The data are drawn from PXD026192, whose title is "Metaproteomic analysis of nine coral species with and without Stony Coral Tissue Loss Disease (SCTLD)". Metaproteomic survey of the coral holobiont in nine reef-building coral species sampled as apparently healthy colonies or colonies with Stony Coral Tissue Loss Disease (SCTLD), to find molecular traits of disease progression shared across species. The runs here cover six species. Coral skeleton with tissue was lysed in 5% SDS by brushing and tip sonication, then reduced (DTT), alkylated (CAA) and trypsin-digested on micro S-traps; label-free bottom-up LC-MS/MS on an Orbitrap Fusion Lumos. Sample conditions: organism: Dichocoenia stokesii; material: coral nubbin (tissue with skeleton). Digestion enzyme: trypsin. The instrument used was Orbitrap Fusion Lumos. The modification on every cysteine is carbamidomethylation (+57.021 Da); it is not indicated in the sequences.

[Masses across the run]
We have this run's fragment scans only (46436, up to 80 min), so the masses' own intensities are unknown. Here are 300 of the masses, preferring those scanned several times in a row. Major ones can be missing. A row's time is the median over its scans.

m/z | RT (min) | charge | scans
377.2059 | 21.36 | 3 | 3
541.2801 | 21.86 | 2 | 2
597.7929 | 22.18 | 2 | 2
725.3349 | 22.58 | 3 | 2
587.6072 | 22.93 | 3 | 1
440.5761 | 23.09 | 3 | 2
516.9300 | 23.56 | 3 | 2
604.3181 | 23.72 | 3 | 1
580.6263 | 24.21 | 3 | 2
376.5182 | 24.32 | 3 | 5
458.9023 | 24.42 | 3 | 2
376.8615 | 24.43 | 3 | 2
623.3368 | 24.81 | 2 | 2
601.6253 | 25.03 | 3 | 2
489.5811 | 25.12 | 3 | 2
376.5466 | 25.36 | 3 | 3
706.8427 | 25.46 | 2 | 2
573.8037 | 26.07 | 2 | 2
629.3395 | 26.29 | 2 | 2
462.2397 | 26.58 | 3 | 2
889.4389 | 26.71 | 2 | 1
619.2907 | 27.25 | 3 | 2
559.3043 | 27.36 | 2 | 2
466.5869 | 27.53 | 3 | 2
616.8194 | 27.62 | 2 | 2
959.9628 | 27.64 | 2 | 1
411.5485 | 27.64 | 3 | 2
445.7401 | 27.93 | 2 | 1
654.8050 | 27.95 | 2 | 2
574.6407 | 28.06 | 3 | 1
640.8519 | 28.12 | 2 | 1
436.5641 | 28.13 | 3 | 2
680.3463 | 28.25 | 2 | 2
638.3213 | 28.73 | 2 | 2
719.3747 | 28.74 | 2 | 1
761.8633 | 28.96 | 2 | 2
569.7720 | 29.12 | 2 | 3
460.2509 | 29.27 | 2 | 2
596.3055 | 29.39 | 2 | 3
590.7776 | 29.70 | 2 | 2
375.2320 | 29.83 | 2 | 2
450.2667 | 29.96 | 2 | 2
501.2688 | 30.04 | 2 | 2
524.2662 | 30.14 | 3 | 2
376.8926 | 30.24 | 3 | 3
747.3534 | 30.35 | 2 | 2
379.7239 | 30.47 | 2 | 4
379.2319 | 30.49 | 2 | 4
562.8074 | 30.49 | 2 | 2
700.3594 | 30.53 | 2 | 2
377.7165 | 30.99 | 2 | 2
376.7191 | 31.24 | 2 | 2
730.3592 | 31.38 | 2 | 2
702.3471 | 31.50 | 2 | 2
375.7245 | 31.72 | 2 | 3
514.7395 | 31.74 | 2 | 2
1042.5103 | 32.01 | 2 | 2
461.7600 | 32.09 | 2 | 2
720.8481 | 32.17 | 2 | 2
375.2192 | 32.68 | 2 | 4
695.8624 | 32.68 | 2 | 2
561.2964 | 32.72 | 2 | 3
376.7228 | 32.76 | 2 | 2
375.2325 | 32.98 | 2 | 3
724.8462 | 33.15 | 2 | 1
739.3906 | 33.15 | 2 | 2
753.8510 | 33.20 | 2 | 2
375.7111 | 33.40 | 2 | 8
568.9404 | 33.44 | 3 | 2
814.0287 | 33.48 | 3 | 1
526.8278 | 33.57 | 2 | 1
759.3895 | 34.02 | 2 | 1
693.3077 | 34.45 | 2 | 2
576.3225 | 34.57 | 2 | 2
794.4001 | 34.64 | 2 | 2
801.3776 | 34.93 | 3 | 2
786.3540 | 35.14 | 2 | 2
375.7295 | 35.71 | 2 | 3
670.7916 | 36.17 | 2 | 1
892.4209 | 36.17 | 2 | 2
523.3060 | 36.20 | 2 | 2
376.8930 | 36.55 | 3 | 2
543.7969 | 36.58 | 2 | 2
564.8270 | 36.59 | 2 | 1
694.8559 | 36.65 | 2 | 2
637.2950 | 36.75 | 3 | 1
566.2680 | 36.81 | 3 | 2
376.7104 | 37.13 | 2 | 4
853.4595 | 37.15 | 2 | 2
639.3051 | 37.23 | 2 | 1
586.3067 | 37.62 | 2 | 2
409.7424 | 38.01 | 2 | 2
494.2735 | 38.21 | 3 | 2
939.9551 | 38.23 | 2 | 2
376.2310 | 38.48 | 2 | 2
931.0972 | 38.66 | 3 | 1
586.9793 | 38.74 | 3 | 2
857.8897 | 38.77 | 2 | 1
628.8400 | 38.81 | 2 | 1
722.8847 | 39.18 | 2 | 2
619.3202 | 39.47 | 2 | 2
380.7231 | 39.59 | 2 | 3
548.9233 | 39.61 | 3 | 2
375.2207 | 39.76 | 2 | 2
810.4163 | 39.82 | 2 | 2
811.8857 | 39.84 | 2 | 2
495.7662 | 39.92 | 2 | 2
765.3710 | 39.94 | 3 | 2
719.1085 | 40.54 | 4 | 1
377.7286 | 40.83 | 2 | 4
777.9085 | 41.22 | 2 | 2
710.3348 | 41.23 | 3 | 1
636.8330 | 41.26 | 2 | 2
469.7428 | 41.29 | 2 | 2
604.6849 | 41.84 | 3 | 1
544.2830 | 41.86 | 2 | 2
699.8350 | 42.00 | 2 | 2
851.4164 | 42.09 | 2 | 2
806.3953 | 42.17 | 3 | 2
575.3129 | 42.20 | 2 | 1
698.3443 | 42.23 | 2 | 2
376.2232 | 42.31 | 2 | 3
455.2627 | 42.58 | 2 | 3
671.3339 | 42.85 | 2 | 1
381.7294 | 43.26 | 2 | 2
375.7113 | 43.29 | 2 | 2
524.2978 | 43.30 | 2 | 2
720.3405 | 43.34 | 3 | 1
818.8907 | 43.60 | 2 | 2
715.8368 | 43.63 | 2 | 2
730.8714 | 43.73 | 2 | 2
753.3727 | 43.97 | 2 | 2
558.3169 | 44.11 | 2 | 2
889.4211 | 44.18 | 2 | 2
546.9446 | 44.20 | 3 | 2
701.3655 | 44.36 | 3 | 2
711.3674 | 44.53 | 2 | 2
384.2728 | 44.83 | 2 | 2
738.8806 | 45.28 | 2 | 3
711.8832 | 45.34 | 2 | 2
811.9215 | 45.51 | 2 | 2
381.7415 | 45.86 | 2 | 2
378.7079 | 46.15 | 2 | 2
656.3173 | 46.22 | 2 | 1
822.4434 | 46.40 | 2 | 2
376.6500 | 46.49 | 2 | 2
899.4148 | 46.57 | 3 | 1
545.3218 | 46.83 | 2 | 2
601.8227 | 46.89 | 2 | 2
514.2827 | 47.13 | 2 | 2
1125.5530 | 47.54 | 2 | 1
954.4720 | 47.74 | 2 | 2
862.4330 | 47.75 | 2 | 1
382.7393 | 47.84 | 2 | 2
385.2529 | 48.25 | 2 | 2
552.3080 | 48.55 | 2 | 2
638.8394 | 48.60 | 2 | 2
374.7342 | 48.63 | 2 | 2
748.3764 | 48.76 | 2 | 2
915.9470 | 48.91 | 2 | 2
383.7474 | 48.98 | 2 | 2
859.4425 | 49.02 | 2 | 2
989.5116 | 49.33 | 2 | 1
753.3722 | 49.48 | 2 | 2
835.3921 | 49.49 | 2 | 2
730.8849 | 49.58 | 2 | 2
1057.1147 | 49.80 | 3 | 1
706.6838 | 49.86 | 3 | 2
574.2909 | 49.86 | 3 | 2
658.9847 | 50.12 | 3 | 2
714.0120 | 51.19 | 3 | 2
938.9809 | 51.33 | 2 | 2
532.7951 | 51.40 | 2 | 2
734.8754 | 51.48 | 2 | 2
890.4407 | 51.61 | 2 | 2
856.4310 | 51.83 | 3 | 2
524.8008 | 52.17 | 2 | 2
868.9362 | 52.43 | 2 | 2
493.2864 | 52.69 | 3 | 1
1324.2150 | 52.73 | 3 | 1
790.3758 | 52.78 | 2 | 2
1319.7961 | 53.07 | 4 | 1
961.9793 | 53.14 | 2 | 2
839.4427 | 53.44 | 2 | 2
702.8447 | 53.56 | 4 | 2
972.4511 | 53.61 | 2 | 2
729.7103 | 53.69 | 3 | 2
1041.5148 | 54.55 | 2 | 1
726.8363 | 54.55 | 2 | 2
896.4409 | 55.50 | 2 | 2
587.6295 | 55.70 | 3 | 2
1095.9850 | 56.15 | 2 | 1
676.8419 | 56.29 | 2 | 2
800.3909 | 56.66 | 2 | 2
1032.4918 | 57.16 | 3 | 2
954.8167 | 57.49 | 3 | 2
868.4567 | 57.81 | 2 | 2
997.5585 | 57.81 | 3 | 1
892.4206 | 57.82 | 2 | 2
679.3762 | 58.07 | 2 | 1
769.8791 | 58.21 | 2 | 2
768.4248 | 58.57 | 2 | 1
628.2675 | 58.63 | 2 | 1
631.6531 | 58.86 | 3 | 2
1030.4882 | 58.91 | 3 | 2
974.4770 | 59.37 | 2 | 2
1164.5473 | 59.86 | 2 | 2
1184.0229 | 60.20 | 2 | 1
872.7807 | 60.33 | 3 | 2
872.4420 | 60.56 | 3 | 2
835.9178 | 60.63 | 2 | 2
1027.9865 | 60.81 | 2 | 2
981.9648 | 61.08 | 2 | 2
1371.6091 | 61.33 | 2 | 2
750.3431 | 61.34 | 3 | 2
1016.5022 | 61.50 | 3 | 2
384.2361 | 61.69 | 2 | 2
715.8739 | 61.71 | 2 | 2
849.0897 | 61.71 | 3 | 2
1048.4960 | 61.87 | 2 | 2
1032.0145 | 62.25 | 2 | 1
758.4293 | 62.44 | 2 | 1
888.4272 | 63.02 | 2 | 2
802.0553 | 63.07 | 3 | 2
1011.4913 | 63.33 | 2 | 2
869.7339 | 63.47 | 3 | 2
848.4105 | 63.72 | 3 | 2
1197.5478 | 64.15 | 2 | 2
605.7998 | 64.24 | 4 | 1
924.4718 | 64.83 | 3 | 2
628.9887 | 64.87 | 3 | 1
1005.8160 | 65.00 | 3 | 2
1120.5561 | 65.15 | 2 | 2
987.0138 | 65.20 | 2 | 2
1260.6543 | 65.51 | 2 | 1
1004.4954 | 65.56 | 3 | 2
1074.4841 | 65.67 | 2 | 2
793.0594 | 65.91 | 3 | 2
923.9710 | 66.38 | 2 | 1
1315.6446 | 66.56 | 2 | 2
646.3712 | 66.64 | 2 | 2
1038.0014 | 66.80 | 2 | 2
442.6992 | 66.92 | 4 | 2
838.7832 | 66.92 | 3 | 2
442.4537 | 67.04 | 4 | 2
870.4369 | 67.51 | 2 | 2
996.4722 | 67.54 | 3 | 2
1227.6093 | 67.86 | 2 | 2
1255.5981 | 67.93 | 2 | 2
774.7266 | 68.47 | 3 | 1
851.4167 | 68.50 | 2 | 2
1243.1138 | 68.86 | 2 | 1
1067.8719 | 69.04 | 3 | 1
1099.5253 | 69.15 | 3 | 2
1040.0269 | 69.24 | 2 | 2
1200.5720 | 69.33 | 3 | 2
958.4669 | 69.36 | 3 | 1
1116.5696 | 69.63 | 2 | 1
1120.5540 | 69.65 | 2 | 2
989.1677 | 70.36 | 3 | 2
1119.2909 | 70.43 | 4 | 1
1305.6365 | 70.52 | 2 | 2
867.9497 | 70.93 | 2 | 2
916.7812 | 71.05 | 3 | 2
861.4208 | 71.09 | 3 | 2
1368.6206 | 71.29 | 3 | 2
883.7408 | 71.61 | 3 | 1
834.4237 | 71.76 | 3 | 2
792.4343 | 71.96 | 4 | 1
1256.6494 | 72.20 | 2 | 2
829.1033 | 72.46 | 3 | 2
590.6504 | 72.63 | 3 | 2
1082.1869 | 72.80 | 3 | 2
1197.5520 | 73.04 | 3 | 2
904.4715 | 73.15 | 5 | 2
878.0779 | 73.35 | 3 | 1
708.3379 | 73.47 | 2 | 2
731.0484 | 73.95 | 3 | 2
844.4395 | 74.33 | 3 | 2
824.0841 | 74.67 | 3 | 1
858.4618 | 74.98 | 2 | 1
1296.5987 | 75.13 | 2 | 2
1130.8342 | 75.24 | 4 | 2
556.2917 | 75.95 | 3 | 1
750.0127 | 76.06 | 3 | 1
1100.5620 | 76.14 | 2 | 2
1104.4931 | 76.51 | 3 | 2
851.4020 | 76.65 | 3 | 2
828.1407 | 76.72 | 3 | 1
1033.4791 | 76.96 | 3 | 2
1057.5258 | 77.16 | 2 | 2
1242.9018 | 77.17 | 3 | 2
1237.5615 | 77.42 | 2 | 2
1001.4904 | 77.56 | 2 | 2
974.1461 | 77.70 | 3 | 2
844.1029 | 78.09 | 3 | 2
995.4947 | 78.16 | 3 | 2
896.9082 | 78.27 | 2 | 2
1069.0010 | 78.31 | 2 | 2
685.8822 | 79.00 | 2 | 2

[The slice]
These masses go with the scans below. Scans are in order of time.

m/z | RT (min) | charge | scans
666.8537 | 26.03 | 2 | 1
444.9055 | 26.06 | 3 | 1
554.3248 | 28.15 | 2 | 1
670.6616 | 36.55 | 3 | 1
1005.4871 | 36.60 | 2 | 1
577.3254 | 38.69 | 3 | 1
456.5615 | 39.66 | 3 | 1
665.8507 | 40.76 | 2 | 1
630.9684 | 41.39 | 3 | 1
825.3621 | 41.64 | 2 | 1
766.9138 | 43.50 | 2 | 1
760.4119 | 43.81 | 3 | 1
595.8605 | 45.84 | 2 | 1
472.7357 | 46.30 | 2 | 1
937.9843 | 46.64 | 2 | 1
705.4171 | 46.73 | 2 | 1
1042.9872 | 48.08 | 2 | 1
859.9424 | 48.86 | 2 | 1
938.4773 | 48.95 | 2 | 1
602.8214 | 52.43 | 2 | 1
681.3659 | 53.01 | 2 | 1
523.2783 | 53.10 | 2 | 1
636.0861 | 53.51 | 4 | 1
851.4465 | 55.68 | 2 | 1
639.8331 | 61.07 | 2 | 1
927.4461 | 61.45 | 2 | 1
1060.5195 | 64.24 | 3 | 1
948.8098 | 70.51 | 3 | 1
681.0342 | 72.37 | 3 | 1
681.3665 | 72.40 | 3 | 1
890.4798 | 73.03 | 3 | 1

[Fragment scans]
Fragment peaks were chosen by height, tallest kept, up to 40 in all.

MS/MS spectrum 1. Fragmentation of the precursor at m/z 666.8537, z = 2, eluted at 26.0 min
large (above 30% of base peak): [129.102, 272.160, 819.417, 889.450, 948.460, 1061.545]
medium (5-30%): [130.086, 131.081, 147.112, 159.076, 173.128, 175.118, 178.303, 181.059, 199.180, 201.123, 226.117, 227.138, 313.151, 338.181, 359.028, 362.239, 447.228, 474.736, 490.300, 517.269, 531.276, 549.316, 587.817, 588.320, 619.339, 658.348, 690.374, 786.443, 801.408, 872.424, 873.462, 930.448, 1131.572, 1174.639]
Putative IDs: no peptide assigned

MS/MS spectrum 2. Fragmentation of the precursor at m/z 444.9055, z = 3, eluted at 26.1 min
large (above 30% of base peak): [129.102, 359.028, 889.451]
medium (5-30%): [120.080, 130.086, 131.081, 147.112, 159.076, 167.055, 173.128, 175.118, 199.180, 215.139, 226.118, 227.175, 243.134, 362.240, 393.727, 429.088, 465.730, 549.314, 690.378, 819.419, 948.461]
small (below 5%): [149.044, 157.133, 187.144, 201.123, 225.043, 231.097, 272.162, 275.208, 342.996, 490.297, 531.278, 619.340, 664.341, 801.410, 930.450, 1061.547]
Putative IDs: not identified

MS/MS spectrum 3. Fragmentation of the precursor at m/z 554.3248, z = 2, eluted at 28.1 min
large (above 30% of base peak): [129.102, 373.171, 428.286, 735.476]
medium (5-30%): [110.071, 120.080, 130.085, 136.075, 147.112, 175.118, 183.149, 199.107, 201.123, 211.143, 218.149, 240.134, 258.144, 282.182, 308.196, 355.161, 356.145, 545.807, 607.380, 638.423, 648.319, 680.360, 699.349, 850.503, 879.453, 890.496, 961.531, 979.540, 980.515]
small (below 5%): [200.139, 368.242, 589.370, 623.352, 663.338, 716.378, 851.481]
Putative IDs:
1. KEDPPIPLAK (prob. 0.99)
Marked peaks: 129.102 = y1-H2O+, 130.085 = y1-NH3+, 147.112 = y1+, 183.149 = internal-PI-CO, 200.139 = y2-H2O+, 201.123 = y2-NH3+, 211.143 = internal-PI, 218.149 = y2+, 240.134 = b2-H2O+, 258.144 = b2+, 282.182 = internal-PLA, 308.196 = internal-PPI, 355.161 = b3-H2O+, 356.145 = b3-NH3+, 368.242 = y7++, 373.171 = b3+, 428.286 = y4+, 545.807 = prec-NH3++, 589.370 = internal-PPIPLA, 638.423 = y6+, 663.338 = b6-NH3+, 680.360 = b6+, 735.476 = y7+, 850.503 = y8+, 890.496 = b8+, 961.531 = b9+, 979.540 = y9+

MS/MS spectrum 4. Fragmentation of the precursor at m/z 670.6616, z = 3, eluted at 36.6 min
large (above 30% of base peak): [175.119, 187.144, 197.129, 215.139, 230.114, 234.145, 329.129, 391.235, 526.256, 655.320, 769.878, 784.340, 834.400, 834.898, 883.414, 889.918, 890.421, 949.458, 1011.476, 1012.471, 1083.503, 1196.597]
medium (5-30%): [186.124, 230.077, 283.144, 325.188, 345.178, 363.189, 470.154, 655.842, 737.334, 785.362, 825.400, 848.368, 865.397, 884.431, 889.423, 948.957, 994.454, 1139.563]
Putative IDs:
1. LTQEGGDLGKQVEEYESK (prob. 0.99)
Marked peaks: 186.124 = internal-GK, 187.144 = a2+, 197.129 = b2-H2O+, 215.139 = b2+, 230.114 = internal-TQ, 234.145 = y2+, 325.188 = b3-H2O+, 345.178 = y3-H2O+, 363.189 = y3+, 526.256 = y4+, 769.878 = y14++, 784.340 = y6+, 825.400 = y15-H2O++, 834.400 = y15++, 834.898 = y15++ M+1, 865.397 = y7-H2O+, 883.414 = y7+, 889.423 = y16-H2O++, 889.918 = y16-NH3++, 890.421 = y16-NH3++ M+1, 948.957 = y17++, 949.458 = y17++ M+1, 994.454 = y8-NH3+, 1011.476 = y8+, 1012.471 = y8+ M+1, 1139.563 = y9+, 1196.597 = y10+

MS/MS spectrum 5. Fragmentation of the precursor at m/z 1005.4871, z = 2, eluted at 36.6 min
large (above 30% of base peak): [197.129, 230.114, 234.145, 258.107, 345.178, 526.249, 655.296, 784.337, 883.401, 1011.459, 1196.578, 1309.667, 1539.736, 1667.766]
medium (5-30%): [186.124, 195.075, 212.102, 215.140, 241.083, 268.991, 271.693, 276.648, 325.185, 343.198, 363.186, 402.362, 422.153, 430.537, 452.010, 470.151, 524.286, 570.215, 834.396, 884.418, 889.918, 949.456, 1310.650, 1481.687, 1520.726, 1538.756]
The same neutral mass as scan 4, in a different charge state and at about the same time. The peaks in common include scan 4's y2+, y3+, y4+, y6+, y7+, y8+, y10+ and y15++.
Putative IDs:
1. LTQEGGDLGKQVEEYESK (prob. 0.99)
Marked peaks: 186.124 = internal-GK, 197.129 = b2-H2O+, 212.102 = internal-TQ-H2O, 215.140 = b2+, 230.114 = internal-TQ, 234.145 = y2+, 258.107 = internal-QE, 325.185 = b3-H2O+, 343.198 = b3+, 345.178 = y3-H2O+, 363.186 = y3+, 422.153 = internal-EEY, 526.249 = y4+, 655.296 = y5+, 784.337 = y6+, 834.396 = y15++, 883.401 = y7+, 889.918 = y16-NH3++, 1011.459 = y8+, 1196.578 = y10+, 1309.667 = y11+, 1481.687 = y13+, 1520.726 = y14-H2O+, 1538.756 = y14+, 1667.766 = y15+

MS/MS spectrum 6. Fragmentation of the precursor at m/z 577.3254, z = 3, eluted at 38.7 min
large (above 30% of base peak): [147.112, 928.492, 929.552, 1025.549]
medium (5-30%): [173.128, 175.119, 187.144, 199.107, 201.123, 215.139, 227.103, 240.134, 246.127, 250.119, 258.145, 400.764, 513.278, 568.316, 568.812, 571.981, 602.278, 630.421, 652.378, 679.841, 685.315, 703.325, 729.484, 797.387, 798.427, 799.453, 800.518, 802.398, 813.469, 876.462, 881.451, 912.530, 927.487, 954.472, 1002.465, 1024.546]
Putative IDs: none found

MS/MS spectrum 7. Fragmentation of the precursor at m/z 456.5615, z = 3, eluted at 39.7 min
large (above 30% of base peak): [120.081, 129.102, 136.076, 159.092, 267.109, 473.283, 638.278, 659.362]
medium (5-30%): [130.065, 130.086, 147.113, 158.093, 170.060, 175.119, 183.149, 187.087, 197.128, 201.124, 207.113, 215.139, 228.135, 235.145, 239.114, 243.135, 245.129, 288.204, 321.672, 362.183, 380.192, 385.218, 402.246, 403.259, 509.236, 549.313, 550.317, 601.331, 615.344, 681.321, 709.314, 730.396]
Putative IDs:
1. HELEEAWANLR (prob. 0.99)
Marked peaks: 158.093 = y1-NH3+, 159.092 = imm(W), 175.119 = y1+, 215.139 = internal-EL-CO, 228.135 = internal-NL, 239.114 = a2+, 243.135 = internal-EL, 267.109 = b2+, 288.204 = y2+, 321.672 = y5-NH3++, 362.183 = b3-H2O+, 380.192 = b3+, 385.218 = y3-NH3+, 402.246 = y3+, 473.283 = y4+, 509.236 = b4+, 638.278 = b5+, 659.362 = y5+, 681.321 = a6+, 709.314 = b6+, 730.396 = y6+

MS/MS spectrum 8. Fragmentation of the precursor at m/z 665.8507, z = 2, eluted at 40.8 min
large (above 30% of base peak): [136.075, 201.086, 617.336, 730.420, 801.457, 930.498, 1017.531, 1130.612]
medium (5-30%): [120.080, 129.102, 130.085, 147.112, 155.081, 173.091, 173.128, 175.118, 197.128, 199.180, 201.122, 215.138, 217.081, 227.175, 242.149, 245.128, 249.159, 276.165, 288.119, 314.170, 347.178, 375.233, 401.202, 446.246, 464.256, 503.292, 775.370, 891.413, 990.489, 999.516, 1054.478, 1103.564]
Putative IDs:
1. AELSEALNQISR (prob. 0.99)
Marked peaks: 173.091 = a2+, 173.128 = internal-LS-CO, 175.118 = y1+, 201.086 = b2+, 201.122 = internal-LS, 217.081 = internal-SE, 242.149 = internal-QI, 288.119 = internal-SEA, 314.170 = b3+, 375.233 = y3+, 401.202 = b4+, 503.292 = y4+, 617.336 = y5+, 730.420 = y6+, 801.457 = y7+, 930.498 = y8+, 999.516 = y9-H2O+, 1017.531 = y9+, 1130.612 = y10+

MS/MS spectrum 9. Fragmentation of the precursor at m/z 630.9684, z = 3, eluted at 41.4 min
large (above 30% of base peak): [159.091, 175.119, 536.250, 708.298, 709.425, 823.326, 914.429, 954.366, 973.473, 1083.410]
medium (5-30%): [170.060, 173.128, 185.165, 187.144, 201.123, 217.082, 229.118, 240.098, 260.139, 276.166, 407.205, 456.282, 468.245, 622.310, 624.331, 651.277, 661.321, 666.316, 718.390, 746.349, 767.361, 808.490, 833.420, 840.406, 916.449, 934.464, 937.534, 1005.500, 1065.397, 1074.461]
Putative IDs:
1. IKVDGPVVEMDGDEMTR (prob. 0.99)
Marked peaks: 175.119 = y1+, 201.123 = internal-VE-CO, 229.118 = internal-VE, 276.166 = y2+, 407.205 = y3+, 456.282 = b4+, 536.250 = y4+, 651.277 = y5+, 708.298 = y6+, 709.425 = b7+, 808.490 = b8+, 823.326 = y7+, 937.534 = b9+, 954.366 = y8+, 1065.397 = y9-H2O+, 1083.410 = y9+

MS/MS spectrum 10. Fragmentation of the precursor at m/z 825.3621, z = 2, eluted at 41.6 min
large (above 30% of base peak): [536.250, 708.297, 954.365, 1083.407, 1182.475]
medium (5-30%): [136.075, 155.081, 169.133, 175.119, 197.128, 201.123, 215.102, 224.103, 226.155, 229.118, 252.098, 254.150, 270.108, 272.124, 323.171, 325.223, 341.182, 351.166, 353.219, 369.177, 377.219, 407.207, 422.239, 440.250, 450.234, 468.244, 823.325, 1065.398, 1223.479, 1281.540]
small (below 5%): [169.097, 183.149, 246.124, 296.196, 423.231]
Relative to scan 9, this peptide measures about 241.17 Da lighter. Shared peaks include that scan's y1+, y3+, y4+, y6+, y7+, y8+ and y9+. Shifted by that mass: scan 9's b4+ to 215.102 (b2+ here), b7+ to 468.244 (b5+ here).
Putative IDs:
1. VDGPVVEMDGDEMTR (prob. 0.99)
Marked peaks: 155.081 = internal-GP, 169.133 = internal-PV-CO, 175.119 = y1+, 197.128 = internal-PV, 201.123 = internal-VE-CO, 215.102 = b2+, 229.118 = internal-VE, 254.150 = internal-GPV, 270.108 = internal-DGP, 272.124 = b3+, 296.196 = internal-PVV, 341.182 = a4+, 351.166 = b4-H2O+, 353.219 = internal-GPVV, 369.177 = b4+, 407.207 = y3+, 440.250 = a5+, 450.234 = b5-H2O+, 468.244 = b5+, 536.250 = y4+, 708.297 = y6+, 823.325 = y7+, 954.365 = y8+, 1065.398 = y9-H2O+, 1083.407 = y9+, 1182.475 = y10+, 1281.540 = y11+

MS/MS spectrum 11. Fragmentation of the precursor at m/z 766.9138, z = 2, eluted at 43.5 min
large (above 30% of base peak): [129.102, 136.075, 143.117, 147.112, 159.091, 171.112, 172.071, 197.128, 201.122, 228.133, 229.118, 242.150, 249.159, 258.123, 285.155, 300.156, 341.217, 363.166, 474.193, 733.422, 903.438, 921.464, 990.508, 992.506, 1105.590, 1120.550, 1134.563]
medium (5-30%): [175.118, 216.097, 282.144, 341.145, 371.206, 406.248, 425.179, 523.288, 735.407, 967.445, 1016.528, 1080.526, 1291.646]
Putative IDs: none found

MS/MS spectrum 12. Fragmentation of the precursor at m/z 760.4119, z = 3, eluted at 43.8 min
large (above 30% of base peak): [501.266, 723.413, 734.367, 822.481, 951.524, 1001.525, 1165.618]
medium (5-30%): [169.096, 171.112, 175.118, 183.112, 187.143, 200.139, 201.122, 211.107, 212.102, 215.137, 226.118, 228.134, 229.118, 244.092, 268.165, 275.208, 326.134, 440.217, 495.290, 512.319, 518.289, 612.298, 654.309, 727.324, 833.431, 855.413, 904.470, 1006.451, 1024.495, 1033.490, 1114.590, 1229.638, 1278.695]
Putative IDs:
1. KGVNLPNVEVDLPAVSEQDKK (prob. 0.99)
Marked peaks: 169.096 = b2-NH3+, 171.112 = internal-AV, 200.139 = internal-NL-CO, 201.122 = internal-VE-CO, 211.107 = internal-VE-H2O, 212.102 = internal-PN, 228.134 = internal-NL, 229.118 = internal-VE, 244.092 = internal-QD, 268.165 = b3-NH3+, 275.208 = y2+, 440.217 = internal-PNVE, 495.290 = b5-NH3+, 501.266 = y9++, 512.319 = b5+, 518.289 = y4+, 612.298 = internal-PAVSEQ, 654.309 = internal-PNVEVD, 723.413 = b7+, 734.367 = y6+, 822.481 = b8+, 833.431 = y7+, 904.470 = y8+, 951.524 = b9+, 1001.525 = y9+, 1165.618 = b11+, 1229.638 = y11+, 1278.695 = b12+

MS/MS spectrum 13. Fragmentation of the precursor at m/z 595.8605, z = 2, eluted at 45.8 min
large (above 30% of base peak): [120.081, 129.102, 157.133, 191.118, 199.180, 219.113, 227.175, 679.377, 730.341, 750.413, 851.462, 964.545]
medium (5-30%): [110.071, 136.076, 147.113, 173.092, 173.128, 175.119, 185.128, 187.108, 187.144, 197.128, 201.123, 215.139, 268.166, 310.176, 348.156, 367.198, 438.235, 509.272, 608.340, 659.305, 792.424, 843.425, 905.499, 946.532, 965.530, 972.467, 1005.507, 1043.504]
Putative IDs:
1. LLLTAAVAAGYK (prob. 0.99)
Marked peaks: 129.102 = y1-H2O+, 136.076 = imm(Y), 147.113 = y1+, 173.092 = internal-TA, 187.144 = internal-LT-CO, 197.128 = internal-LT-H2O, 199.180 = a2+, 215.139 = internal-LT, 227.175 = b2+, 310.176 = y2+, 367.198 = y3+, 438.235 = y4+, 509.272 = y5+, 608.340 = y6+, 679.377 = y7+, 750.413 = y8+, 851.462 = y9+, 946.532 = y10-H2O+, 964.545 = y10+

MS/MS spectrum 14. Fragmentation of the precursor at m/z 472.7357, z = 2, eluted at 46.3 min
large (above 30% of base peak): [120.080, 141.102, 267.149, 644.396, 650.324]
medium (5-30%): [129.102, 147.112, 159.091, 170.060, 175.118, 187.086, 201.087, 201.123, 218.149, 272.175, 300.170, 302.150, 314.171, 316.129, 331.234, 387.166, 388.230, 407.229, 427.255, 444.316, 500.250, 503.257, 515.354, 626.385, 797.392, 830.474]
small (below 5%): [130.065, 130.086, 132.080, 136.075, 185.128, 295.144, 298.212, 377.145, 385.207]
Putative IDs:
1. FFFDNVR (prob. 0.99)
Marked peaks: 120.080 = imm(F), 175.118 = y1+, 267.149 = a2+, 295.144 = b2+, 377.145 = internal-FDN, 388.230 = y3+, 503.257 = y4+, 650.324 = y5+, 797.392 = y6+

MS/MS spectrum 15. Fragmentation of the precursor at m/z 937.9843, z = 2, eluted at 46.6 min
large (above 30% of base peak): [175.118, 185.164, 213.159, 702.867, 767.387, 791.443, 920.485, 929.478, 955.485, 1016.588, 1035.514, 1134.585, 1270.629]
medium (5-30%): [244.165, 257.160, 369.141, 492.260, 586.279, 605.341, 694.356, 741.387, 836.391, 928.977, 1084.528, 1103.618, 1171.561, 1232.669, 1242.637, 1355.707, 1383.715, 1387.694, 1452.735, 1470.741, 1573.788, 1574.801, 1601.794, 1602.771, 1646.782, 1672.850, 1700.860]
Putative IDs:
1. LVEENRVDESVLSMVR (prob. 0.99)
Marked peaks: 175.118 = y1+, 185.164 = a2+, 213.159 = b2+, 257.160 = y2-NH3+, 492.260 = y4+, 586.279 = b10++, 605.341 = y5+, 694.356 = y12-NH3++, 702.867 = y12++, 741.387 = b6+, 767.387 = y13++, 791.443 = y7+, 920.485 = y8+, 928.977 = prec-H2O++, 929.478 = prec-NH3++, 955.485 = b8+, 1035.514 = y9+, 1084.528 = b9+, 1134.585 = y10+, 1171.561 = b10+, 1242.637 = a11+, 1270.629 = b11+, 1383.715 = b12+, 1387.694 = y12-NH3+, 1452.735 = b13-H2O+, 1470.741 = b13+, 1573.788 = a14+, 1574.801 = a14+ M+1, 1601.794 = b14+, 1672.850 = a15+, 1700.860 = b15+

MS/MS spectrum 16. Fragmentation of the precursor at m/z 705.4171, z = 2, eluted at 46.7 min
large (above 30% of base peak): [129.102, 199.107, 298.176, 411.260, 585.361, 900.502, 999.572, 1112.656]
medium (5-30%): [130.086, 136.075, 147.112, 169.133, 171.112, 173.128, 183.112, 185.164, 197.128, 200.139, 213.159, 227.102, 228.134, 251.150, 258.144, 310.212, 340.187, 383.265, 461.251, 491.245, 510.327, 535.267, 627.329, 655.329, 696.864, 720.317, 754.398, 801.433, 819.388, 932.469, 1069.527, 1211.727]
Putative IDs:
1. SPIIVVTDPEIVK (prob. 0.99)
Marked peaks: 129.102 = y1-H2O+, 130.086 = y1-NH3+, 147.112 = y1+, 185.164 = internal-IV-CO, 199.107 = internal-PE-CO, 213.159 = internal-IV, 227.102 = internal-PE, 298.176 = b3+, 340.187 = internal-PEI, 383.265 = a4+, 411.260 = b4+, 510.327 = b5+, 585.361 = y5+, 801.433 = y7+, 900.502 = y8+, 999.572 = y9+, 1112.656 = y10+

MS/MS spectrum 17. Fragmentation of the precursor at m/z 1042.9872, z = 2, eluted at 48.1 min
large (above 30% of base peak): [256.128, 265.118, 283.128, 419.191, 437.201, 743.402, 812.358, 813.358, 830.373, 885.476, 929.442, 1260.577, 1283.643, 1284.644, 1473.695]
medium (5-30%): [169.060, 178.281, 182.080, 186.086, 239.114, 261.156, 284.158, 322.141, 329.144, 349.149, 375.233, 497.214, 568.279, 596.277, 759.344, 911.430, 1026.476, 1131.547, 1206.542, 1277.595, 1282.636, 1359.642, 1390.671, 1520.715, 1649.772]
Putative IDs:
1. HTGSNVYAVNYALEEPGTY (prob. 0.99)
Marked peaks: 182.080 = y1+, 239.114 = b2+, 256.128 = internal-PGT, 265.118 = y2-H2O+, 283.128 = y2+, 322.141 = y3-H2O+, 349.149 = internal-NYA, 419.191 = y4-H2O+, 437.201 = y4+, 497.214 = b5+, 568.279 = a6+, 596.277 = b6+, 759.344 = b7+, 812.358 = b8-H2O+, 813.358 = b8-NH3+, 830.373 = b8+, 911.430 = b9-H2O+, 929.442 = b9+, 1026.476 = b10-NH3+, 1206.542 = b11+, 1260.577 = b12-NH3+, 1277.595 = b12+, 1390.671 = b13+

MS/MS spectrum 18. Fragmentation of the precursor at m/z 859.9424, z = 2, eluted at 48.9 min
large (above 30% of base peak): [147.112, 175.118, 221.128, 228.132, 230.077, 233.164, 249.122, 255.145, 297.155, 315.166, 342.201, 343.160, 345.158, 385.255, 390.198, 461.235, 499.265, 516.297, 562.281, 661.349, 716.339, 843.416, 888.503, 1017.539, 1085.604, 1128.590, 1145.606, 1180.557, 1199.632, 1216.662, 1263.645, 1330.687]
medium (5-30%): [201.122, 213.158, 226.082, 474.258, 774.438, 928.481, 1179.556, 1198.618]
Putative IDs:
1. GDGLLNGGM[+15.9949]LIVTAGGEK picked at isotope +1 (prob. 0.75)
2. GDGLLN[+0.9840]GGM[+15.9949]LIVTAGGEK (prob. 0.15)
The 1 Da shift has two readings: isotope or deamidation.
Marked peaks, assuming the first: 147.112 = y1+, 230.077 = b3+, 315.166 = y3-H2O+, 343.160 = b4+, 390.198 = y4+, 461.235 = y5+, 562.281 = y6+, 661.349 = y7+, 774.438 = y8+

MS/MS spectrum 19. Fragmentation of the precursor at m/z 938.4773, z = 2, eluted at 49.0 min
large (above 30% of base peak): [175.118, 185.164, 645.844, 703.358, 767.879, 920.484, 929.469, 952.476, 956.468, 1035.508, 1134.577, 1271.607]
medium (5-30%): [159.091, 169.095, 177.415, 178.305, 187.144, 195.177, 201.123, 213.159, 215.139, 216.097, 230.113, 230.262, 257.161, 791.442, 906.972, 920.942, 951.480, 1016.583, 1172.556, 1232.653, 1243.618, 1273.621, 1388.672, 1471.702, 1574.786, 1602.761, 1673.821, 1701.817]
Relative to scan 15, the neutral mass is about 0.99 Da heavier. The peaks in common include scan 15's b2+, y1+, y7+, y8+, y9+ and y10+. Moved by the same mass, divided by the ion's charge: scan 15's b8+ to 956.468, b11+ to 1271.607, b14+ to 1602.761, b15+ to 1701.817, y12++ to 703.358.
Putative IDs:
1. LVEEN[+0.9840]RVDESVLSMVR (prob. 0.99)
Marked peaks: 175.118 = y1+, 185.164 = a2+, 201.123 = internal-LS, 213.159 = b2+, 257.161 = y2-NH3+, 645.844 = y11++, 703.358 = y12++, 767.879 = y13++, 791.442 = y7+, 920.484 = y8+, 929.469 = prec-H2O++, 956.468 = b8+, 1035.508 = y9+, 1134.577 = y10+, 1243.618 = a11+, 1271.607 = b11+, 1388.672 = y12-NH3+, 1602.761 = b14+, 1701.817 = b15+

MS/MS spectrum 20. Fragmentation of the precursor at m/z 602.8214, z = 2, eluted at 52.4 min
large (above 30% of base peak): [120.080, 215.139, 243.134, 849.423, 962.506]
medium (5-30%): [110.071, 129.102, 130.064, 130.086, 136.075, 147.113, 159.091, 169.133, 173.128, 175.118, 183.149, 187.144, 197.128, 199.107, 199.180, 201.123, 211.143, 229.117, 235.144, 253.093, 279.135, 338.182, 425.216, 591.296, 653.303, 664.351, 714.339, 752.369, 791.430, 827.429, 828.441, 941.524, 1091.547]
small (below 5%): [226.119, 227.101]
Putative IDs:
1. IELPVWEYR (prob. 0.99)
Marked peaks: 136.075 = imm(Y), 159.091 = imm(W), 169.133 = internal-PV-CO, 175.118 = y1+, 183.149 = internal-LP-CO, 197.128 = internal-PV, 211.143 = internal-LP, 215.139 = a2+, 243.134 = b2+, 338.182 = y2+, 425.216 = y6++, 653.303 = y4+, 752.369 = y5+, 849.423 = y6+, 962.506 = y7+, 1091.547 = y8+

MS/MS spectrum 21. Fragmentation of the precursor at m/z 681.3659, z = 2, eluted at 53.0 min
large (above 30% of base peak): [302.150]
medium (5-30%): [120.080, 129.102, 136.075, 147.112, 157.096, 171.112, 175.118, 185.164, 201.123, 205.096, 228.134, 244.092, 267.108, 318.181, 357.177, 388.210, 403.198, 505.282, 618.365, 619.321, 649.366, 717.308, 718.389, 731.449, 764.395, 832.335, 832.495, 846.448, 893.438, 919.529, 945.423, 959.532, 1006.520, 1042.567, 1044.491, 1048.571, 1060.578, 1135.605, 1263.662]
Putative IDs:
1. HEPVGVVGAITPW (prob. 0.99)
Marked peaks: 205.096 = y1+, 228.134 = internal-VGA, 267.108 = b2+, 302.150 = y2+, 388.210 = b8++, 403.198 = y3+, 619.321 = b6+, 718.389 = b7+, 846.448 = b9+, 959.532 = b10+, 1042.567 = b11-H2O+, 1060.578 = b11+

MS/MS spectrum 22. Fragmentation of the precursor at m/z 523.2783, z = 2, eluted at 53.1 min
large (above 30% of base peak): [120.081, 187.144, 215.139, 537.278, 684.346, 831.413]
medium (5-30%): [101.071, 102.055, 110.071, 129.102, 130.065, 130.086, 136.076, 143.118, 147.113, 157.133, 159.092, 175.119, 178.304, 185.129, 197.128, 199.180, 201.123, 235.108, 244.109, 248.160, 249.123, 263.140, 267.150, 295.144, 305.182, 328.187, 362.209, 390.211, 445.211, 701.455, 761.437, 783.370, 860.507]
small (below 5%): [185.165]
Putative IDs:
1. TLFFFSAGR (prob. 0.99)
Marked peaks: 120.081 = imm(F), 175.119 = y1+, 187.144 = a2+, 197.128 = b2-H2O+, 215.139 = b2+, 235.108 = internal-FS, 267.150 = internal-FF-CO, 295.144 = internal-FF, 362.209 = b3+, 390.211 = y4+, 537.278 = y5+, 684.346 = y6+, 831.413 = y7+

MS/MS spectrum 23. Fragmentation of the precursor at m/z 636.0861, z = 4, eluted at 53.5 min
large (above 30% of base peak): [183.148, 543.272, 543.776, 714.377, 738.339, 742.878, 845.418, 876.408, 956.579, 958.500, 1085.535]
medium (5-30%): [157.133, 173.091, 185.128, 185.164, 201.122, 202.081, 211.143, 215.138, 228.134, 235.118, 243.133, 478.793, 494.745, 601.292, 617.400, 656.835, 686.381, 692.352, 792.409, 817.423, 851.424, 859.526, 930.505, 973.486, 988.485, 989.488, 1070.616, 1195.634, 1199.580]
Putative IDs:
1. LRDESLMLVTALNPHIGYDNAAK (prob. 0.99)
Marked peaks: 157.133 = internal-AL-CO, 173.091 = internal-TA, 185.128 = internal-AL, 201.122 = y2-NH3+, 228.134 = internal-LN, 235.118 = internal-PH, 494.745 = y9++, 543.272 = y10++, 601.292 = b5+, 656.835 = y12++, 686.381 = a6+, 692.352 = y13++, 714.377 = b6+, 738.339 = y7+, 742.878 = y14++, 792.409 = y15++, 817.423 = a7+, 845.418 = b7+, 851.424 = y8+, 930.505 = a8+, 958.500 = b8+, 988.485 = y9+, 1085.535 = y10+, 1199.580 = y11+

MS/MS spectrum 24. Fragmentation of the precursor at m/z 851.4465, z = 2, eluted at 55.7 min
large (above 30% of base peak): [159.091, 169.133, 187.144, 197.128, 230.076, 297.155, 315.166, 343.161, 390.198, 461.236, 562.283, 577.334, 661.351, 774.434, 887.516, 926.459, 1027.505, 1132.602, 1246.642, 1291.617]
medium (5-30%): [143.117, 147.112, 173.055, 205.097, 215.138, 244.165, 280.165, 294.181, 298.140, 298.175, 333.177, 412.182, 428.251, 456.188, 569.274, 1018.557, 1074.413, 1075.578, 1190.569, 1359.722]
Putative IDs:
1. GDGLLNGGMLIVTAGGEK (prob. 0.99)
Marked peaks: 147.112 = y1+, 173.055 = b2+, 230.076 = b3+, 315.166 = y3-H2O+, 333.177 = y3+, 343.161 = b4+, 390.198 = y4+, 461.236 = y5+, 562.283 = y6+, 661.351 = y7+, 774.434 = y8+, 887.516 = y9+, 1018.557 = y10+, 1075.578 = y11+, 1132.602 = y12+, 1246.642 = y13+, 1359.722 = y14+

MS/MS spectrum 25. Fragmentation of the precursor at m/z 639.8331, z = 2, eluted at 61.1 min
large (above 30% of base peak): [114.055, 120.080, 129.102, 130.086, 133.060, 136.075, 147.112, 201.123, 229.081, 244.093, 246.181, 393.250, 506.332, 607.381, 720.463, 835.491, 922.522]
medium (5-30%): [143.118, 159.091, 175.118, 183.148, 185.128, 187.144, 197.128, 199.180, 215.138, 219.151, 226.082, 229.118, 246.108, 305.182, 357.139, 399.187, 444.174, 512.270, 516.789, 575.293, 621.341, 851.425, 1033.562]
Putative IDs:
1. [+42.0106]-ADQSDLTLFVK (prob. 0.99)
Marked peaks: 114.055 = b1+, 120.080 = imm(F), 129.102 = y1-H2O+, 130.086 = y1-NH3+, 147.112 = y1+, 187.144 = internal-LT-CO, 197.128 = internal-LT-H2O, 201.123 = internal-DL-CO, 215.138 = internal-LT, 229.081 = b2+, 229.118 = internal-DL, 244.093 = internal-DQ, 246.181 = y2+, 357.139 = b3+, 393.250 = y3+, 444.174 = b4+, 506.332 = y4+, 516.789 = y9-H2O++, 607.381 = y5+, 720.463 = y6+, 835.491 = y7+, 922.522 = y8+, 1033.562 = y9-NH3+

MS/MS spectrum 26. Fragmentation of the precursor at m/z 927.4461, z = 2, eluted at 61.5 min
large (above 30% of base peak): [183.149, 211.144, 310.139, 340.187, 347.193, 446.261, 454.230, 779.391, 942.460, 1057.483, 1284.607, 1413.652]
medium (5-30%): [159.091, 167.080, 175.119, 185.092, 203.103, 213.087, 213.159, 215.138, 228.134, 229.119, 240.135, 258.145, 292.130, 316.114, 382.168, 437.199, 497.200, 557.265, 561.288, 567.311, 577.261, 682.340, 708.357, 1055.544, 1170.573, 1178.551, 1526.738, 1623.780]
Putative IDs:
1. ETPLENLN[+0.9840]YAFDVAEK (prob. 0.99)
Marked peaks: 183.149 = internal-PL-CO, 203.103 = a2+, 211.144 = internal-PL, 213.087 = b2-H2O+, 228.134 = internal-NL, 229.119 = internal-LN[+0.9840], 258.145 = y2-H2O+, 310.139 = b3-H2O+, 340.187 = internal-PLE, 347.193 = y3+, 446.261 = y4+, 454.230 = internal-PLEN, 497.200 = internal-N[+0.9840]YAF, 561.288 = y5+, 567.311 = internal-PLENL, 682.340 = internal-PLENLN[+0.9840], 708.357 = y6+, 779.391 = y7+, 942.460 = y8+, 1057.483 = y9+, 1170.573 = y10+, 1284.607 = y11+, 1413.652 = y12+, 1526.738 = y13+, 1623.780 = y14+

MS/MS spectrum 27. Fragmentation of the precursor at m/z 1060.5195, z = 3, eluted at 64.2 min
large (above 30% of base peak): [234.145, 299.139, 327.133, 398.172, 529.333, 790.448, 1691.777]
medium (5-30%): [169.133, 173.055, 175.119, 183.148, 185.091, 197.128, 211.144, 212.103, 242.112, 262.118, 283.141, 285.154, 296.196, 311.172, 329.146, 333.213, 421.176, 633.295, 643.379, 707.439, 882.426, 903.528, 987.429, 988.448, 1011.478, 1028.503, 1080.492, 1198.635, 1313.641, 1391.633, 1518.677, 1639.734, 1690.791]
Putative IDs:
1. YYAVNFPLRDGIDDESYEQIFNPVVSK picked at isotope +1 (prob. 0.85)
Marked peaks: 169.133 = internal-PV-CO, 173.055 = internal-DG, 183.148 = internal-PL-CO, 197.128 = internal-PV, 211.144 = internal-PL, 212.103 = internal-NP, 234.145 = y2+, 262.118 = internal-NF, 285.154 = internal-AVN, 296.196 = internal-PVV, 299.139 = a2+, 311.172 = internal-NPV, 327.133 = b2+, 333.213 = y3+, 398.172 = b3+, 529.333 = y5+, 643.379 = y6+, 790.448 = y7+, 903.528 = y8+

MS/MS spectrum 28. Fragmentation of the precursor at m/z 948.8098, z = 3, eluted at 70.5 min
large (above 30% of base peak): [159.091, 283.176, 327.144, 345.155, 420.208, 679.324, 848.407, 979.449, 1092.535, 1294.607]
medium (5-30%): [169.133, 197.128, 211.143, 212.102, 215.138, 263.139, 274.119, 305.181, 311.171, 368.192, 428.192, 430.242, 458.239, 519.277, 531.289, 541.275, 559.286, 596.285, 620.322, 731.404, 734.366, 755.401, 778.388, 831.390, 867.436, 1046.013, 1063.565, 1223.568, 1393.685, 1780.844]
Putative IDs:
1. ASWITPVPGGVGPMTVAMLMNNTVDSAK (prob. 0.99)
Marked peaks: 159.091 = imm(W), 169.133 = internal-PV-CO, 197.128 = internal-PV, 212.102 = internal-PGG, 215.138 = internal-IT, 274.119 = internal-SW, 305.181 = y3+, 311.171 = internal-VPGG, 327.144 = b3-H2O+, 345.155 = b3+, 368.192 = internal-PGGVG, 420.208 = y4+, 430.242 = a4+, 458.239 = b4+, 519.277 = y5+, 531.289 = a5+, 541.275 = b5-H2O+, 559.286 = b5+, 620.322 = y6+, 734.366 = y7+, 755.401 = b7+, 831.390 = y8-NH3+, 848.407 = y8+, 979.449 = y9+, 1092.535 = y10+, 1223.568 = y11+, 1294.607 = y12+, 1393.685 = y13+

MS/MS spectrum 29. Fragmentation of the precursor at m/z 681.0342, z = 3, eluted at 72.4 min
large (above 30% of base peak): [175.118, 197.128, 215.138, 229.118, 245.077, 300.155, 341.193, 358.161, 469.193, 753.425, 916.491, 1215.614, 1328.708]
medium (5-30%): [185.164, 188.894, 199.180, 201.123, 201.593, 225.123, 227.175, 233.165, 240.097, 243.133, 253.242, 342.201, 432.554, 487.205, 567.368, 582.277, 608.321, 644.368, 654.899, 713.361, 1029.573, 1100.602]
Putative IDs:
1. ELEDLIIDAIYADIIHGK (prob. 0.99)
Marked peaks: 199.180 = internal-LI-CO, 201.123 = internal-DL-CO, 215.138 = a2+, 225.123 = b2-H2O+, 227.175 = internal-LI, 229.118 = internal-DL, 243.133 = b2+, 245.077 = internal-ED, 300.155 = internal-IDA, 341.193 = y3+, 342.201 = internal-DLI, 358.161 = internal-LED, 469.193 = b4-H2O+, 487.205 = b4+, 567.368 = y5+, 582.277 = b5-H2O+, 608.321 = y11++, 713.361 = b6+, 753.425 = y7+, 916.491 = y8+, 1029.573 = y9+, 1100.602 = y10+, 1215.614 = y11+, 1328.708 = y12+

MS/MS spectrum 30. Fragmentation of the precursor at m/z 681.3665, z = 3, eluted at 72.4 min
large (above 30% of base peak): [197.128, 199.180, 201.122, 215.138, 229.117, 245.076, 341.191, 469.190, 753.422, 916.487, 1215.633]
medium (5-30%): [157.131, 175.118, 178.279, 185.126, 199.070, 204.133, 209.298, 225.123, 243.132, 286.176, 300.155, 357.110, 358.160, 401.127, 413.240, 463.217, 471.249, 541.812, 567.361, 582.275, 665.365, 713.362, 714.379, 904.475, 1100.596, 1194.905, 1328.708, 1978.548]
Putative IDs:
1. ELEDLIIDAIYADIIHGK picked at isotope +1 (prob. 0.99)
Marked peaks: 157.131 = internal-AI-CO, 185.126 = internal-AI, 201.122 = internal-DL-CO, 204.133 = y2+, 215.138 = a2+, 225.123 = b2-H2O+, 229.117 = internal-DL, 243.132 = b2+, 245.076 = internal-ED, 300.155 = internal-IDA, 341.191 = y3+, 358.160 = internal-LED, 413.240 = internal-IIDA, 463.217 = internal-DAIY, 469.190 = b4-H2O+, 541.812 = y10-H2O++, 567.361 = y5+, 582.275 = b5-H2O+, 665.365 = y6-NH3+, 713.362 = b6+, 753.422 = y7+, 916.487 = y8+, 1100.596 = y10+, 1215.633 = y11+, 1328.708 = y12+

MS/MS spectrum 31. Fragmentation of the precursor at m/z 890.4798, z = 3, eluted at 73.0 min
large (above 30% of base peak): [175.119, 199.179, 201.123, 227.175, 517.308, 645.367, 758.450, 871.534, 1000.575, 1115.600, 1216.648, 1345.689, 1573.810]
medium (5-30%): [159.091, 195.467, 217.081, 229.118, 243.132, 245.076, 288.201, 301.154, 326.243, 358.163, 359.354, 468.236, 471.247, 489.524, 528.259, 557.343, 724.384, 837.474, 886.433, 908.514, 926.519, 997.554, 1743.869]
Putative IDs:
1. ILVLDEATAAVDLETDELIQQTIR (prob. 0.99)
Marked peaks: 175.119 = y1+, 199.179 = a2+, 201.123 = internal-LD-CO, 217.081 = internal-TD, 227.175 = b2+, 229.118 = internal-LD, 243.132 = internal-LE, 245.076 = internal-DE, 288.201 = y2+, 326.243 = b3+, 358.163 = internal-LDE, 471.247 = internal-DELI, 517.308 = y4+, 645.367 = y5+, 758.450 = y6+, 837.474 = b8-H2O+, 871.534 = y7+, 908.514 = b9-H2O+, 926.519 = b9+, 997.554 = b10+, 1000.575 = y8+, 1115.600 = y9+, 1216.648 = y10+, 1345.689 = y11+, 1573.810 = y13+

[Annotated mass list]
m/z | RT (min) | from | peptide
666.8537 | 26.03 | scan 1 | unassigned
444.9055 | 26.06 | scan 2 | unassigned
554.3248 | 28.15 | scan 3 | KEDPPIPLAK
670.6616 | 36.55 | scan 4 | LTQEGGDLGKQVEEYESK
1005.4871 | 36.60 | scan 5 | LTQEGGDLGKQVEEYESK
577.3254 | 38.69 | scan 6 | unassigned
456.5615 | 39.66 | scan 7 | HELEEAWANLR
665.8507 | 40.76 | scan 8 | AELSEALNQISR
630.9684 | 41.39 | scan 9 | IKVDGPVVEMDGDEMTR
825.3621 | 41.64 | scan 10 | VDGPVVEMDGDEMTR
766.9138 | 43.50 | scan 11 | unassigned
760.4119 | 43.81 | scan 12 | KGVNLPNVEVDLPAVSEQDKK
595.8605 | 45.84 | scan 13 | LLLTAAVAAGYK
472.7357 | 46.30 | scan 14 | FFFDNVR
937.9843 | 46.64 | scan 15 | LVEENRVDESVLSMVR
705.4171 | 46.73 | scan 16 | SPIIVVTDPEIVK
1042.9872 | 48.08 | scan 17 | HTGSNVYAVNYALEEPGTY
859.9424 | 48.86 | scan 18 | GDGLLNGGM[+15.9949]LIVTAGGEK picked at isotope +1 (uncertain)
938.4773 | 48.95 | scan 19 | LVEEN[+0.9840]RVDESVLSMVR
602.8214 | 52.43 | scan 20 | IELPVWEYR
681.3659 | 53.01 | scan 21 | HEPVGVVGAITPW
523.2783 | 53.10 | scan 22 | TLFFFSAGR
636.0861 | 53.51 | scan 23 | LRDESLMLVTALNPHIGYDNAAK
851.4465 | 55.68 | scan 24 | GDGLLNGGMLIVTAGGEK
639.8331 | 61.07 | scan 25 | [+42.0106]-ADQSDLTLFVK
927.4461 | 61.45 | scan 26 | ETPLENLN[+0.9840]YAFDVAEK
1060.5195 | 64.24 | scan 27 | YYAVNFPLRDGIDDESYEQIFNPVVSK picked at isotope +1
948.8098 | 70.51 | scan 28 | ASWITPVPGGVGPMTVAMLMNNTVDSAK
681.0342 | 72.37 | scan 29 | ELEDLIIDAIYADIIHGK
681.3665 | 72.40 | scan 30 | ELEDLIIDAIYADIIHGK picked at isotope +1
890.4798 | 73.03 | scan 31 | ILVLDEATAAVDLETDELIQQTIR